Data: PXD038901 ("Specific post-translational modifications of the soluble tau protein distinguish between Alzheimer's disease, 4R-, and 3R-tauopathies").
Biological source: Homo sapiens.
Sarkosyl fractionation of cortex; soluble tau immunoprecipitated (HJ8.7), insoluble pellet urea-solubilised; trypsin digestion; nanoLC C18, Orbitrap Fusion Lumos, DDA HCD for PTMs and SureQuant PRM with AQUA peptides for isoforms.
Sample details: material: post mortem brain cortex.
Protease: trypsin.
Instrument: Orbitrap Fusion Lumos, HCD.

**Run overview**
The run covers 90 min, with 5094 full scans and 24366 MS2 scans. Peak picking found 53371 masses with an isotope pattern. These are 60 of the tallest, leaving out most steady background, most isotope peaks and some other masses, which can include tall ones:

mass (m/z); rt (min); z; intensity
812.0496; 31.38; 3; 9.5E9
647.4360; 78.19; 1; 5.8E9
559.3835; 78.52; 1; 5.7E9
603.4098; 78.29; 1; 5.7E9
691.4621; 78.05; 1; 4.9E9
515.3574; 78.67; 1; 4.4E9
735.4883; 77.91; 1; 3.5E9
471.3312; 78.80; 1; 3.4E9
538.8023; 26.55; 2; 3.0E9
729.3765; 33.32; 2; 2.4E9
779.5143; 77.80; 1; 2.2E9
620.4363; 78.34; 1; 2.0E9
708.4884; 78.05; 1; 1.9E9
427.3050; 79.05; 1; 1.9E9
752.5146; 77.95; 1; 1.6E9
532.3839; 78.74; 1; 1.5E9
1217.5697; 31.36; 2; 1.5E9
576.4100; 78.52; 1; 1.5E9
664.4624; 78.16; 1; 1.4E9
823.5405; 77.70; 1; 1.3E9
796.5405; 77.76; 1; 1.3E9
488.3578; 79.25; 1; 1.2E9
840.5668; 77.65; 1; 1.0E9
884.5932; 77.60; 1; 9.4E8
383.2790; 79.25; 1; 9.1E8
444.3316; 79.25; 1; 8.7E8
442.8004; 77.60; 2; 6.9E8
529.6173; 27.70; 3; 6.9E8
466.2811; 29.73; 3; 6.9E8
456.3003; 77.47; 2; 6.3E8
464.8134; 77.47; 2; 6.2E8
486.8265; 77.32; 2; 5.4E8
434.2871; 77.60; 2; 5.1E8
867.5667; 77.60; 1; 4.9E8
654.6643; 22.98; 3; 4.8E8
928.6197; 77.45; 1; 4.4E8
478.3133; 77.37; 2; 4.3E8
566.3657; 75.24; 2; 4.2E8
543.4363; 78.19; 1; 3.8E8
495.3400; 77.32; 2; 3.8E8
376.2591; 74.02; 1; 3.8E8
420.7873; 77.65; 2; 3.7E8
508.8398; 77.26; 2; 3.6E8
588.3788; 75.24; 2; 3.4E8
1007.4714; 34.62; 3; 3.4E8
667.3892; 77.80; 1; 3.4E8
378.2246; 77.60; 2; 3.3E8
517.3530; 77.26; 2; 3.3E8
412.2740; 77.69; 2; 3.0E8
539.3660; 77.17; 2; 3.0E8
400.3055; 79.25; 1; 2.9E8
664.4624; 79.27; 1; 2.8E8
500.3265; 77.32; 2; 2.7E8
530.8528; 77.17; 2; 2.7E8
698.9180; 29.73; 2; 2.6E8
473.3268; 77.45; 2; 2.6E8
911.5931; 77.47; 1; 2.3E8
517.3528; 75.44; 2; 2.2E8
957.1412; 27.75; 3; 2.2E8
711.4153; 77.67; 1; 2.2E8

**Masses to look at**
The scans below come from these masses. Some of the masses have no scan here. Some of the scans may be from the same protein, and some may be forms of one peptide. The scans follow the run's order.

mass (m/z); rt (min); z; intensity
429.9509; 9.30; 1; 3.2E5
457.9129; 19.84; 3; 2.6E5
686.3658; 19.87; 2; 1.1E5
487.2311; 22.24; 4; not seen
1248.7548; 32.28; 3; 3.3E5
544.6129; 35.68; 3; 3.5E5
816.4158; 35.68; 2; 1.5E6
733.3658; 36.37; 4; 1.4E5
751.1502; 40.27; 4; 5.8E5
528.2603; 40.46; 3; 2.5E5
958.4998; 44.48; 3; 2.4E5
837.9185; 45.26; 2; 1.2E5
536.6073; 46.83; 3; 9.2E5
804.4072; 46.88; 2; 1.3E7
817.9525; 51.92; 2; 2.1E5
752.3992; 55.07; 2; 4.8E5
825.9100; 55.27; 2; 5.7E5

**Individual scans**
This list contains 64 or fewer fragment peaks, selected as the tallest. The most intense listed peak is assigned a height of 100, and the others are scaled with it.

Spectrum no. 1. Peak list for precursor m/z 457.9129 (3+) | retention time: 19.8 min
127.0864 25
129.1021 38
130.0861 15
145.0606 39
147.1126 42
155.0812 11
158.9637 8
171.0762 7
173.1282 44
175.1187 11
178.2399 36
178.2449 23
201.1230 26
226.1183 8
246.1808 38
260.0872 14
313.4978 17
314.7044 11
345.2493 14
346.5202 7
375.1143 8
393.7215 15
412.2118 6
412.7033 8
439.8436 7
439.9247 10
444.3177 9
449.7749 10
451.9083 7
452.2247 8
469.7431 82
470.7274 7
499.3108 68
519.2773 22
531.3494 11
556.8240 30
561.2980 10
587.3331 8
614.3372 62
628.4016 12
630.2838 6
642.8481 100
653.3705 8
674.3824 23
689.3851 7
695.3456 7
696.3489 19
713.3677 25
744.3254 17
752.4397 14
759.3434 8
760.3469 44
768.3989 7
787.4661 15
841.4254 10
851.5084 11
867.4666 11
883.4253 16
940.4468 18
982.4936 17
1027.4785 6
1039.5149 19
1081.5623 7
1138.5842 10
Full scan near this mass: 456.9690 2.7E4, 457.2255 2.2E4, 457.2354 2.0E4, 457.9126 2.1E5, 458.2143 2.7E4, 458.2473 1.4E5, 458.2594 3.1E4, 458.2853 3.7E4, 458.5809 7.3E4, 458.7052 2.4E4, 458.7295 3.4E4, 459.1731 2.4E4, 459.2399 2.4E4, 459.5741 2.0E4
Proposed peptide: SGDDVRNPSVVVK
P(correct): 99%
Other candidates: none
Source protein: Collagen alpha-3(VI) chain (COL6A3, P12111)
Annotation: 129.1021 y1-H2O, 130.0861 y1-NH3, 145.0606 b2, 147.1126 y1, 173.1282 y3²⁺, 246.1808 y2, 260.0872 b3, 314.7044 y6²⁺, 345.2493 y3, 375.1143 b4, 444.3177 y4, 449.7749 y8²⁺, 451.9083 parent-H2O³⁺, 499.3108 y9²⁺, 531.3494 y5, 556.8240 y10²⁺, 614.3372 y11²⁺, 628.4016 y6, 630.2838 b6, 642.8481 y12²⁺, 744.3254 b7, 1027.4785 b10

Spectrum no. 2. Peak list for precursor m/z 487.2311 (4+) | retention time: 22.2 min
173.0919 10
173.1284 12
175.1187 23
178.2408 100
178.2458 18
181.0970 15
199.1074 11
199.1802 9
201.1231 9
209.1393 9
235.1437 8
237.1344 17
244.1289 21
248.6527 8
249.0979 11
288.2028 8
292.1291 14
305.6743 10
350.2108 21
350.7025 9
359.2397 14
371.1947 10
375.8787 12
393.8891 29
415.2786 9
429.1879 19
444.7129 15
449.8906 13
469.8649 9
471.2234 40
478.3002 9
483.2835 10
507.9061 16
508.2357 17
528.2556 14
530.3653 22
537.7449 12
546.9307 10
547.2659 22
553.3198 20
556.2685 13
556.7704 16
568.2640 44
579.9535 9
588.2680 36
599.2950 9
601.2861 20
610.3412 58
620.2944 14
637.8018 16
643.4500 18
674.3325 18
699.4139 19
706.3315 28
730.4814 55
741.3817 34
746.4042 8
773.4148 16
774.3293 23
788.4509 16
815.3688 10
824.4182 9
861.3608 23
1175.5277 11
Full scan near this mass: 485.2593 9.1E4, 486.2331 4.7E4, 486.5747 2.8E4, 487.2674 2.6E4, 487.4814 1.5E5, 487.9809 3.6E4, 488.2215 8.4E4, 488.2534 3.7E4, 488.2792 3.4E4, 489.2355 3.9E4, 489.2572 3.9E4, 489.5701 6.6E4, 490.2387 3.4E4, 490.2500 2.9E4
Proposed peptide: SGVYQHVTGEM(+15.99)MGGHAIR
P(correct): 99%
Other candidates: none
Source protein: Cathepsin B (CTSB, P07858)
Annotation: 175.1187 y1, 244.1289 b3, 248.6527 y4²⁺, 288.2028 y2, 305.6743 y6²⁺, 359.2397 y3, 371.1947 y7²⁺, 429.1879 YQH internal, 444.7129 y8²⁺, 471.2234 y13³⁺, 528.2556 VYQH internal, 537.7449 y10²⁺, 553.3198 y5, 556.2685 y11-CH4SO²⁺, 556.7704 y11-CH4SO²⁺ isotope, 568.2640 y15³⁺, 588.2680 y11²⁺, 601.2861 y16³⁺, 610.3412 y6, 620.2944 y17³⁺, 637.8018 y12²⁺, 674.3325 y13-CH4SO²⁺, 706.3315 y13²⁺, 741.3817 y7, 824.4182 y8-CH4SO, 1175.5277 y11

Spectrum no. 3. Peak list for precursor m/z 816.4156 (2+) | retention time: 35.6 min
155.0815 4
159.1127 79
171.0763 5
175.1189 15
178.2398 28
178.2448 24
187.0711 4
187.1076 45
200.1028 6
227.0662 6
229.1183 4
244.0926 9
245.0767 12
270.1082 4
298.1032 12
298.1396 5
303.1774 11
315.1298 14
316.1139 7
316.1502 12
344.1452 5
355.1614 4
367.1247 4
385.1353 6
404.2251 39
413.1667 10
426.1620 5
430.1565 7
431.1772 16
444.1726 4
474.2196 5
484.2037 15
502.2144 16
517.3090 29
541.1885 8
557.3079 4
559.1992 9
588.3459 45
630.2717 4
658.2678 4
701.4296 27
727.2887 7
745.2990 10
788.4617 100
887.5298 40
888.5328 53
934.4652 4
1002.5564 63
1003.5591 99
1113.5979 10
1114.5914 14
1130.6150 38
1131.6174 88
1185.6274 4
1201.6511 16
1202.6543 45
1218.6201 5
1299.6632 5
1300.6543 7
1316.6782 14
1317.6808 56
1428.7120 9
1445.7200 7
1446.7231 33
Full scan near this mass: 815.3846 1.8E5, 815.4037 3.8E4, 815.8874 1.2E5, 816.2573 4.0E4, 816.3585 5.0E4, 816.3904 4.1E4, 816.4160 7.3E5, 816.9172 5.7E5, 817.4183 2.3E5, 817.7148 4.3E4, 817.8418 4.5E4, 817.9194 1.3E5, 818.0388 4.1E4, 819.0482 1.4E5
Proposed peptide: SVEDAQDVSLALTQR
P(correct): 99%
Other candidates: none
Source protein: Collagen alpha-3(VI) chain (COL6A3, P12111)
Annotation: 159.1127 a2, 175.1189 y1, 187.0711 DA internal, 187.1076 b2, 200.1028 AQ internal, 227.0662 ED-H2O internal, 229.1183 VE internal, 244.0926 QD internal, 245.0767 ED internal, 298.1032 EDA-H2O internal, 298.1396 b3-H2O, 303.1774 y2, 315.1298 DAQ internal, 316.1139 EDA internal, 316.1502 b3, 344.1452 VED internal, 404.2251 y3, 413.1667 b4-H2O, 430.1565 DAQD internal, 431.1772 b4, 444.1726 EDAQ internal, 474.2196 a5, 484.2037 b5-H2O, 502.2144 b5, 517.3090 y4, 588.3459 y5, 630.2717 b6, 701.4296 y6, 727.2887 b7-H2O, 745.2990 b7, 788.4617 y7, 887.5298 y8, 1002.5564 y9, 1113.5979 y10-NH3, 1114.5914 y10-NH3 isotope, 1130.6150 y10, 1201.6511 y11, 1299.6632 y12-NH3, 1316.6782 y12, 1445.7200 y13

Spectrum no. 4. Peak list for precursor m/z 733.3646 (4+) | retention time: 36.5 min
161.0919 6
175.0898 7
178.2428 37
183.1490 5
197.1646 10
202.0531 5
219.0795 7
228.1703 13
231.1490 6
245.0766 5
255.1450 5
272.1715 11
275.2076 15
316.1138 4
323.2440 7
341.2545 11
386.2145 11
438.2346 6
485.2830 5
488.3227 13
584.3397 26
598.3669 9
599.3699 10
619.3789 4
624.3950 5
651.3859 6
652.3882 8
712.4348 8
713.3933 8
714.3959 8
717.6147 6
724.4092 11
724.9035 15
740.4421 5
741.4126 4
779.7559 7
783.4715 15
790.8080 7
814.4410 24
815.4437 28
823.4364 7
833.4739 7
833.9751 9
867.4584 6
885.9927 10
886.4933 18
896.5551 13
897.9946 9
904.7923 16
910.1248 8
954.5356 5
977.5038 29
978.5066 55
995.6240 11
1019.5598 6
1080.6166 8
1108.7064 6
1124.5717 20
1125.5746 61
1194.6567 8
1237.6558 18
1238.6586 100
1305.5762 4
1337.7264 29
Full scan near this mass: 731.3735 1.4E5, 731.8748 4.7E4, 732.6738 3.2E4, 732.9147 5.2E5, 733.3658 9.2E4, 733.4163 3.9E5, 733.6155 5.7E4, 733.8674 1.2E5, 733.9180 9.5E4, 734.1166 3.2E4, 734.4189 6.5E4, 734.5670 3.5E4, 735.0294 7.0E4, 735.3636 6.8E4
Proposed peptide: AM(+15.99)DEMN(+0.98)GKEIEGEEIEIVLAKPPDKK
P(correct): 85%
Other candidates: none
Source protein: Heterogeneous nuclear ribonucleoprotein R (HNRNPR, O43390)
Annotation: 219.0795 b2, 275.2076 y2, 584.3397 y5, 619.3789 y11²⁺, 712.4348 y6, 740.4421 y13²⁺, 741.4126 y20³⁺, 779.7559 y21³⁺, 783.4715 y7, 790.8080 b14²⁺, 823.4364 y22³⁺, 833.4739 y15²⁺, 833.9751 y15²⁺ isotope, 896.5551 y8, 897.9946 y16²⁺, 904.7923 y24³⁺, 954.5356 y17²⁺, 995.6240 y9, 1108.7064 y10

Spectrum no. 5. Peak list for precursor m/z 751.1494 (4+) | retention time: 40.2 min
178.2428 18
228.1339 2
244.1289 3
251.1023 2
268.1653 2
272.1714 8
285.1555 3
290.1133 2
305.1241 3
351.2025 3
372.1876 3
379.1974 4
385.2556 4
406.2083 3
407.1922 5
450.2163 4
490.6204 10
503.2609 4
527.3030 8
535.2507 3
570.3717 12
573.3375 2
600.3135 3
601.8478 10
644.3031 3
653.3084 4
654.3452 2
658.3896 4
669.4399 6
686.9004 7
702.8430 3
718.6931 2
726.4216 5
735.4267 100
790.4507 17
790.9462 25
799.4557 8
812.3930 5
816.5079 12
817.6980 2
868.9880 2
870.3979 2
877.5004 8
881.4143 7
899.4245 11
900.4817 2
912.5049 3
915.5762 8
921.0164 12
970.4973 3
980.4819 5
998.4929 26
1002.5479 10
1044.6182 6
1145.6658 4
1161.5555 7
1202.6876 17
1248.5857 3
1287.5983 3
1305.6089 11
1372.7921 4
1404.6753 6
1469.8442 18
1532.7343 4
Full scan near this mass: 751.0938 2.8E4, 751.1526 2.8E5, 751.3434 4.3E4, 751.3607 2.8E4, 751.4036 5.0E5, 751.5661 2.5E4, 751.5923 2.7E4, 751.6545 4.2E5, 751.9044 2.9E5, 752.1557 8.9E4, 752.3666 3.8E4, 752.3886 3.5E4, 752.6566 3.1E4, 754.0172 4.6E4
Proposed peptide: KYGGPPPDSVYSGVQPGIGTEVFVGKIPR
P(correct): 99%
Other candidates: none
Source protein: Heterogeneous nuclear ribonucleoprotein R (HNRNPR, O43390)
Annotation: 228.1339 VQ internal, 244.1289 SGV internal, 251.1023 YS internal, 268.1653 PGI internal, 272.1714 y2, 285.1555 GVQ internal, 372.1876 SGVQ internal, 385.2556 y3, 406.2083 b4, 407.1922 PPPD internal, 450.2163 b9²⁺, 490.6204 y14³⁺, 503.2609 b5, 570.3717 y5, 573.3375 y10²⁺, 600.3135 b6, 601.8478 y11²⁺, 644.3031 b13-H2O²⁺, 653.3084 b13²⁺, 658.3896 y12²⁺, 669.4399 y6, 686.9004 y13²⁺, 702.8430 b14²⁺, 726.4216 y14-H2O²⁺, 735.4267 y14²⁺, 790.4507 y15-H2O²⁺, 790.9462 y15-NH3²⁺, 799.4557 y15²⁺, 812.3930 b8, 816.5079 y7, 868.9880 y17-NH3²⁺, 877.5004 y17²⁺, 881.4143 b9-H2O, 899.4245 b9, 912.5049 y18-NH3²⁺, 915.5762 y8, 921.0164 y18²⁺, 970.4973 a10, 980.4819 b10-H2O, 998.4929 b10, 1002.5479 y19²⁺, 1044.6182 y9, 1145.6658 y10, 1161.5555 b11, 1202.6876 y11, 1248.5857 b12, 1287.5983 b13-H2O, 1305.6089 b13, 1372.7921 y13, 1404.6753 b14, 1469.8442 y14, 1532.7343 b15

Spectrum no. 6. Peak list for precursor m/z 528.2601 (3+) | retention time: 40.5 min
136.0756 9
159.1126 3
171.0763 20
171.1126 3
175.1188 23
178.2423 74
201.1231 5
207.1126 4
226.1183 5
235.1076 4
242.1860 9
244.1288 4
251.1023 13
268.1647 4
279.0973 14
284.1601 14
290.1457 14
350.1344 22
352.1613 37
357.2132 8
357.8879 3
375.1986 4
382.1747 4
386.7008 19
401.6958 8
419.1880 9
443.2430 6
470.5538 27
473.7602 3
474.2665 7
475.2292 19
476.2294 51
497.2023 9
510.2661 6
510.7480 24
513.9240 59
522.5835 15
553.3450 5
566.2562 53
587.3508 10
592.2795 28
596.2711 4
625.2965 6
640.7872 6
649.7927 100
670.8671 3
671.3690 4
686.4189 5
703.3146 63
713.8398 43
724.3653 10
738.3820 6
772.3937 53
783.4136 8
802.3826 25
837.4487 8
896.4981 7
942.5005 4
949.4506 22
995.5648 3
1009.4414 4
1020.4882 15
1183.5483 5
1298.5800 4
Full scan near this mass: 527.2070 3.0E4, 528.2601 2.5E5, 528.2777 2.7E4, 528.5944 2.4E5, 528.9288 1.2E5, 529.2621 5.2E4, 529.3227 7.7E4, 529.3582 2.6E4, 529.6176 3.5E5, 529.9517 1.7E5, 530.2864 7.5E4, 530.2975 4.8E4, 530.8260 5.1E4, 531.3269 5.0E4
Proposed peptide: (+43.01)-LKDYAFVHFEDR
P(correct): 80%
Other candidates: LK(+43.01)DYAFVHFEDR, 5%
Source protein: Heterogeneous nuclear ribonucleoprotein R (HNRNPR, O43390)
Annotation (first sequence): 136.0756 imm Y, 175.1188 y1, 207.1126 YA-CO internal, 235.1076 YA internal, 244.1288 KD internal, 251.1023 DY-CO internal, 268.1647 b2-NH3, 279.0973 DY internal, 290.1457 y2, 350.1344 DYA internal, 352.1613 y5²⁺, 382.1747 YAF internal, 401.6958 y6²⁺, 419.1880 y3, 475.2292 y7²⁺, 476.2294 y11³⁺, 497.2023 DYAF internal, 510.7480 y8²⁺, 522.5835 parent-NH3³⁺, 566.2562 y4, 592.2795 y9²⁺, 640.7872 y10-H2O²⁺, 649.7927 y10²⁺, 703.3146 y5, 713.8398 y11²⁺, 802.3826 y6, 949.4506 y7, 1020.4882 y8, 1183.5483 y9, 1298.5800 y10

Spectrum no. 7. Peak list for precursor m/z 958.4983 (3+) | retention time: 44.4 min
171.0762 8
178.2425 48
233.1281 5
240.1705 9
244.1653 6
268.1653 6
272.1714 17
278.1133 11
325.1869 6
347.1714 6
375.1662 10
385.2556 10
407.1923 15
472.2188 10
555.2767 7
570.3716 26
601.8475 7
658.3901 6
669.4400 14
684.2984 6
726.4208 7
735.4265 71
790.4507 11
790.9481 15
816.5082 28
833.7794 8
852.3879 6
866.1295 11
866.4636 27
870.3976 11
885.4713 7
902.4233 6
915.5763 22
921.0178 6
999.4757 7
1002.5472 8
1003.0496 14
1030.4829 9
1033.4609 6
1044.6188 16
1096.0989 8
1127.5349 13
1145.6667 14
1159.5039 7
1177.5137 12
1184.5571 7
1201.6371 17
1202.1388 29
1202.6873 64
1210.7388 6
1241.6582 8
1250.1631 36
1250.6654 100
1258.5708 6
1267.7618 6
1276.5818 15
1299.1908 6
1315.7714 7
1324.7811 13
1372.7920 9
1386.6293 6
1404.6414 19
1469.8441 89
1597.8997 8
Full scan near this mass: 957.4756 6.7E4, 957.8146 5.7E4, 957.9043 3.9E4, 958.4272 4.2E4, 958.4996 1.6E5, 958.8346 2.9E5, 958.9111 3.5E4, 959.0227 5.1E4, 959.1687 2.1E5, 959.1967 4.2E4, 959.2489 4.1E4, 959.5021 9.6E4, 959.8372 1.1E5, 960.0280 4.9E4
Compared with scan 5, the neutral mass is about 128.10 Da lighter. Shared peaks include scan 5's y11, y11²⁺, y12²⁺, y13, y14, y14²⁺, y18²⁺ and y19²⁺. Shifted by that mass: scan 5's b4 to 278.1133 (b3 here), b5 to 375.1662 (b4 here), b6 to 472.2188 (b5 here), b8 to 684.2984 (b7 here), b10 to 870.3976 (b9 here).
Proposed peptide: YGGPPPDSVYSGVQPGIGTEVFVGKIPR
P(correct): 99%
Other candidates: none
Source protein: Heterogeneous nuclear ribonucleoprotein R (HNRNPR, O43390)
Annotation: 268.1653 PGI internal, 272.1714 y2, 278.1133 b3, 325.1869 VQP internal, 347.1714 a4, 375.1662 b4, 385.2556 y3, 407.1923 PPPD internal, 472.2188 b5, 555.2767 PGIGTE internal, 570.3716 y5, 601.8475 y11²⁺, 658.3901 y12²⁺, 669.4400 y6, 684.2984 b7, 726.4208 y14-H2O²⁺, 735.4265 y14²⁺, 790.4507 y15-H2O²⁺, 790.9481 y15-NH3²⁺, 816.5082 y7, 852.3879 b9-H2O, 866.1295 y25³⁺, 866.4636 y25³⁺ isotope, 870.3976 b9, 915.5763 y8, 921.0178 y18²⁺, 1002.5472 y19²⁺, 1003.0496 y19²⁺ isotope, 1033.4609 b10, 1044.6188 y9, 1145.6667 y10, 1159.5039 b12-H2O, 1177.5137 b12, 1201.6371 y23²⁺, 1202.1388 y23²⁺ isotope, 1202.6873 y11, 1241.6582 y24-NH3²⁺, 1250.1631 y24²⁺, 1250.6654 y24²⁺ isotope, 1258.5708 b13-H2O, 1276.5818 b13, 1315.7714 y12, 1372.7920 y13, 1386.6293 b14-H2O, 1404.6414 b14, 1469.8441 y14, 1597.8997 y15

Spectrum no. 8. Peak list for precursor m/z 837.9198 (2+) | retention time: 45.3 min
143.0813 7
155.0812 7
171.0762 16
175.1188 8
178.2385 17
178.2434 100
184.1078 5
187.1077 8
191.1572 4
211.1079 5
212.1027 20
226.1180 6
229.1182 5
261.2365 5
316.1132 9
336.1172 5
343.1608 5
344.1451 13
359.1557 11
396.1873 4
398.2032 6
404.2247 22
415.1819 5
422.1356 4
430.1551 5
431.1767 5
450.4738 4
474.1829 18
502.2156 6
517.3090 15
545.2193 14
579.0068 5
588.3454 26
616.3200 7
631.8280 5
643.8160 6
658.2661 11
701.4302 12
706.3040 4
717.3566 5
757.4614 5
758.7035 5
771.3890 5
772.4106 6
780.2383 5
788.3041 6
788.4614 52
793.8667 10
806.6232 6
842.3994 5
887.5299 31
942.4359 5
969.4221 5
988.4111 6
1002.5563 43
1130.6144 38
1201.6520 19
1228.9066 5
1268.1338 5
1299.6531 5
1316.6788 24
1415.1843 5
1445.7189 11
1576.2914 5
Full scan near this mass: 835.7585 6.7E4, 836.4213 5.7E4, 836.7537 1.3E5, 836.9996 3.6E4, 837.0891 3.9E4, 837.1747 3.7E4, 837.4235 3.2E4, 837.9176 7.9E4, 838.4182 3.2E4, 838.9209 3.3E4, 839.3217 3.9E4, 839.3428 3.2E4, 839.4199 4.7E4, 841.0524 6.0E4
Compared with scan 3, the neutral mass is about 43.01 Da heavier. Recurring here: that scan's y6, y7, y8, y9, y10, y11, y12 and y13. Moved by the same mass: scan 3's b3 to 359.1557, b4 to 474.1829, b5 to 545.2193, b7 to 788.3041.
Proposed peptide: (+43.01)-SVEDAQDVSLALTQR
P(correct): 90%
Other candidates: none
Source protein: Collagen alpha-3(VI) chain (COL6A3, P12111)
Annotation: 175.1188 y1, 187.1077 VS internal, 211.1079 VE-H2O internal, 212.1027 b2-H2O, 229.1182 VE internal, 316.1132 EDA internal, 343.1608 QDV internal, 344.1451 VED internal, 359.1557 b3, 404.2247 y3, 415.1819 VEDA internal, 430.1551 DAQD internal, 474.1829 b4, 517.3090 y4, 545.2193 b5, 588.3454 y5, 701.4302 y6, 788.3041 b7, 788.4614 y7, 887.5299 y8, 1002.5563 y9, 1130.6144 y10, 1201.6520 y11, 1299.6531 y12-NH3, 1316.6788 y12, 1445.7189 y13

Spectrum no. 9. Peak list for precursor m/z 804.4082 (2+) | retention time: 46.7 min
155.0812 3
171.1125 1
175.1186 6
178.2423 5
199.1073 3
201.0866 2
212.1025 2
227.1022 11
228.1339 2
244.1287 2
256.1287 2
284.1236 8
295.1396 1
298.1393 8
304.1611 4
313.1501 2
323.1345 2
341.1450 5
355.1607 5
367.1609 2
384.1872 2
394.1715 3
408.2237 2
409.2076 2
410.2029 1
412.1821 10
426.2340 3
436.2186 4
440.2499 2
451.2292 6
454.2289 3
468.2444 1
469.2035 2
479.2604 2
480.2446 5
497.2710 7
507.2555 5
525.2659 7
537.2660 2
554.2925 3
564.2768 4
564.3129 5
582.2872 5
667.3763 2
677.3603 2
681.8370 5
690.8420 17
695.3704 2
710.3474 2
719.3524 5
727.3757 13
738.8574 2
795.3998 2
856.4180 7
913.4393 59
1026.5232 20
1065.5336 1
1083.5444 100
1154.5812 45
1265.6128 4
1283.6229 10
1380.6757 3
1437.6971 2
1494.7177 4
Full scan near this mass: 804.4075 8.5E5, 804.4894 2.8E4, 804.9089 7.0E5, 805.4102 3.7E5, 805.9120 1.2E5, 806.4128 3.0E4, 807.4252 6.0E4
Proposed peptide: LGGPEAGLGEYLFER
P(correct): 99%
Other candidates: none
Source protein: Ferritin light chain (FTL, P02792)
Annotation: 155.0812 GP internal, 171.1125 b2, 175.1186 y1, 199.1073 PE-CO internal, 201.0866 EA internal, 212.1025 GGP internal, 227.1022 PE internal, 228.1339 b3, 284.1236 GPE internal, 298.1393 PEA internal, 304.1611 y2, 341.1450 GGPE internal, 355.1607 GPEA internal, 426.2340 a5, 436.2186 b5-H2O, 451.2292 y3, 454.2289 b5, 468.2444 PEAGL internal, 497.2710 a6, 507.2555 b6-H2O, 525.2659 b6, 554.2925 a7, 564.2768 b7-H2O, 564.3129 y4, 582.2872 b7, 667.3763 a8, 677.3603 b8-H2O, 681.8370 y12-H2O²⁺, 690.8420 y12²⁺, 695.3704 b8, 710.3474 y5-NH3, 719.3524 y13²⁺, 727.3757 y5, 738.8574 y14-H2O²⁺, 795.3998 parent-H2O²⁺, 856.4180 y6, 913.4393 y7, 1026.5232 y8, 1065.5336 y9-H2O, 1083.5444 y9, 1154.5812 y10, 1265.6128 y11-H2O, 1283.6229 y11, 1380.6757 y12, 1437.6971 y13, 1494.7177 y14

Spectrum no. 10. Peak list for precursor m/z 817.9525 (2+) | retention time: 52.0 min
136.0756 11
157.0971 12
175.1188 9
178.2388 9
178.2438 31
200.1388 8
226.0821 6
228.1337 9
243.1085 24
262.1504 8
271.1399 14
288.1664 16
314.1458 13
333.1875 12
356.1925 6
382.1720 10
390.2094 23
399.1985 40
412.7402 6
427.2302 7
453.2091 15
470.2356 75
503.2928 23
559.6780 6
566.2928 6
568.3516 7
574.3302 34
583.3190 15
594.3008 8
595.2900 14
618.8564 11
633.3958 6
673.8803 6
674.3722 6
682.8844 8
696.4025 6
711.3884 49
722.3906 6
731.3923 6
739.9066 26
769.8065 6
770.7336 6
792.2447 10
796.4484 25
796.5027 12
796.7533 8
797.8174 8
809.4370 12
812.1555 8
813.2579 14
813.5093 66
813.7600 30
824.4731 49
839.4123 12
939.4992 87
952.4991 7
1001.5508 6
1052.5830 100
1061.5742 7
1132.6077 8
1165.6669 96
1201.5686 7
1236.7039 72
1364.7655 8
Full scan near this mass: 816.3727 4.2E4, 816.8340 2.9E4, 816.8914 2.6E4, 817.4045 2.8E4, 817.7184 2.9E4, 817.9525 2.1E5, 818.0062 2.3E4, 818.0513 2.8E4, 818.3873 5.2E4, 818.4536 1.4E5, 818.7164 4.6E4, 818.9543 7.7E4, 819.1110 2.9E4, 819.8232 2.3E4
Proposed peptide: (+43.01)-LNQALLDLHALGSAR
P(correct): 85%
Other candidates: none
Source protein: Ferritin light chain (FTL, P02792)
Annotation: 157.0971 b1, 175.1188 y1, 243.1085 NQ internal, 271.1399 b2, 314.1458 NQA internal, 333.1875 y3, 382.1720 b3-NH3, 390.2094 y4, 399.1985 b3, 412.7402 y8²⁺, 427.2302 NQAL internal, 453.2091 b4-NH3, 470.2356 b4, 503.2928 y5, 566.2928 b5-NH3, 574.3302 y6, 583.3190 b5, 618.8564 y12²⁺, 673.8803 y13-H2O²⁺, 674.3722 y13-NH3²⁺, 682.8844 y13²⁺, 696.4025 b6, 711.3884 y7, 731.3923 y14-NH3²⁺, 739.9066 y14²⁺, 809.4370 parent-NH3²⁺, 824.4731 y8, 939.4992 y9, 1052.5830 y10, 1061.5742 b9, 1132.6077 b10, 1165.6669 y11, 1236.7039 y12, 1364.7655 y13

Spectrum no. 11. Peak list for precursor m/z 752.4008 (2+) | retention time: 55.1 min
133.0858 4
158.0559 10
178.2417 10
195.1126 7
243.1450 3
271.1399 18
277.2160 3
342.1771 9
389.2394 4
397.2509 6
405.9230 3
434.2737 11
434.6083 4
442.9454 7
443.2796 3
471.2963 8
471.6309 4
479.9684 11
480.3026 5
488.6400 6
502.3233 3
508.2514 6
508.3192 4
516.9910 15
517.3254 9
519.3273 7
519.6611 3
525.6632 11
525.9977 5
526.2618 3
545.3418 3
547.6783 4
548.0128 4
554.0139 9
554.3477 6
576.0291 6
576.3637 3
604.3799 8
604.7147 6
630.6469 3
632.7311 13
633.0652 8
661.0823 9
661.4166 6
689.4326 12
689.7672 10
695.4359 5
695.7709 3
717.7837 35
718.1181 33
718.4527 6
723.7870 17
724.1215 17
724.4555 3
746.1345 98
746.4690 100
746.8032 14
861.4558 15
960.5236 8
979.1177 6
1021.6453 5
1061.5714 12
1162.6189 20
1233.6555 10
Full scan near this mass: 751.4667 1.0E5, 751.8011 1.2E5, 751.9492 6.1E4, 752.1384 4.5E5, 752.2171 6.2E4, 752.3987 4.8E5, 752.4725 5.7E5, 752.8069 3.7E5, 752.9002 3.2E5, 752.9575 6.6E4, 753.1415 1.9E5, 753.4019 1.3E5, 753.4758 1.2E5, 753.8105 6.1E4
Proposed peptide: (+43.01)-NLATTVTEEILEK
P(correct): 90%
Other candidates: none
Source protein: Heterogeneous nuclear ribonucleoprotein R (HNRNPR, O43390)
Annotation: 158.0559 b1, 243.1450 a2, 271.1399 b2, 342.1771 b3, 389.2394 y3, 502.3233 y4, 526.2618 b5-H2O, 861.4558 y7, 960.5236 y8, 1061.5714 y9, 1162.6189 y10, 1233.6555 y11

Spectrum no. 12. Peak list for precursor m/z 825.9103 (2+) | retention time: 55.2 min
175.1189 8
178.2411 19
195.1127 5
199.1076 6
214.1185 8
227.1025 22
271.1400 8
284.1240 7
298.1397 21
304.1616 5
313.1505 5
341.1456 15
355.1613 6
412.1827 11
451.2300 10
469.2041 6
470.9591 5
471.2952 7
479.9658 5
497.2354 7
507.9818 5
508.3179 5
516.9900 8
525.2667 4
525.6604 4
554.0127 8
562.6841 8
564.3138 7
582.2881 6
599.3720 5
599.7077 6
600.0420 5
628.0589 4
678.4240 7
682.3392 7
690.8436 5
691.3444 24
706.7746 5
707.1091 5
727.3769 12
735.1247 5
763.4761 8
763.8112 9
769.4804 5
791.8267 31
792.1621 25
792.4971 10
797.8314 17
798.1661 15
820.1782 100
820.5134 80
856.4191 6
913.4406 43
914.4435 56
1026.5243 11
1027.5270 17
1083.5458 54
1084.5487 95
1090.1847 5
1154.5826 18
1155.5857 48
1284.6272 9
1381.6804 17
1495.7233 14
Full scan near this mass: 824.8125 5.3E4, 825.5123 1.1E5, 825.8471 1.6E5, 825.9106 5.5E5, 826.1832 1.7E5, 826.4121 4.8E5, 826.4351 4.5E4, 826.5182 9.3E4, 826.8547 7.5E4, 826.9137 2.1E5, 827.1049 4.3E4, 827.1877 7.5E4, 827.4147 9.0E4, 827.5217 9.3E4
Against scan 9, the neutral mass is about 43.00 Da heavier. Recurring here: scan 9's y4, y5, y6, y7, y8, y9, y10 and y12²⁺. Moved by the same mass: that scan's b2 to 214.1185, b3 to 271.1400, b5 to 497.2354.
Proposed peptide: (+43.01)-LGGPEAGLGEYLFER
P(correct): 85%
Other candidates: none
Source protein: Ferritin light chain (FTL, P02792)
Annotation: 175.1189 y1, 214.1185 b2, 271.1400 b3, 284.1240 GPE internal, 298.1397 PEA internal, 304.1616 y2, 341.1456 GGPE internal, 355.1613 GPEA internal, 451.2300 y3, 497.2354 b5, 525.2667 PEAGLG internal, 564.3138 y4, 690.8436 y12²⁺, 727.3769 y5, 856.4191 y6, 913.4406 y7, 1026.5243 y8, 1083.5458 y9, 1154.5826 y10

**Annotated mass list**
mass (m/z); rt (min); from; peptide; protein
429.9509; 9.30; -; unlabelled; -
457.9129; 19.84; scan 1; SGDDVRNPSVVVK; COL6A3
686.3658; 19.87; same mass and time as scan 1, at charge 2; SGDDVRNPSVVVK; COL6A3
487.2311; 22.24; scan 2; SGVYQHVTGEM(+15.99)MGGHAIR; CTSB
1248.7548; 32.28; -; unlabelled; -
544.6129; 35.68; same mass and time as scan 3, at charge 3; SVEDAQDVSLALTQR; COL6A3
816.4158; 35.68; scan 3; SVEDAQDVSLALTQR; COL6A3
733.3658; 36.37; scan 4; AM(+15.99)DEMN(+0.98)GKEIEGEEIEIVLAKPPDKK; HNRNPR
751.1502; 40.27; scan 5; KYGGPPPDSVYSGVQPGIGTEVFVGKIPR; HNRNPR
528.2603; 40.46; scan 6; (+43.01)-LKDYAFVHFEDR (site uncertain); HNRNPR
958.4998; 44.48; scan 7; YGGPPPDSVYSGVQPGIGTEVFVGKIPR; HNRNPR
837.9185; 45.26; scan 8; (+43.01)-SVEDAQDVSLALTQR; COL6A3
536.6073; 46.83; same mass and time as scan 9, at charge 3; LGGPEAGLGEYLFER; FTL
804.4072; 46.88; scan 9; LGGPEAGLGEYLFER; FTL
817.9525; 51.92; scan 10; (+43.01)-LNQALLDLHALGSAR; FTL
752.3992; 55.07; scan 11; (+43.01)-NLATTVTEEILEK; HNRNPR
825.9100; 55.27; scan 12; (+43.01)-LGGPEAGLGEYLFER; FTL

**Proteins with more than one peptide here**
- Scans 1, 3 and 8: 2 peptides of Collagen alpha-3(VI) chain (COL6A3, P12111). These scans cover residues 1144-1156 and 1755-1769 of its 3177 residues.
- Scans 4, 5, 6, 7 and 11: 5 peptides of Heterogeneous nuclear ribonucleoprotein R (HNRNPR, O43390). These scans cover residues 146-174, 347-359, 373-384 and 390-415 of its 633 residues.
- Scans 9, 10 and 12: 2 peptides of Ferritin light chain (FTL, P02792). These scans cover residues 107-121 and 155-169 of its 175 residues.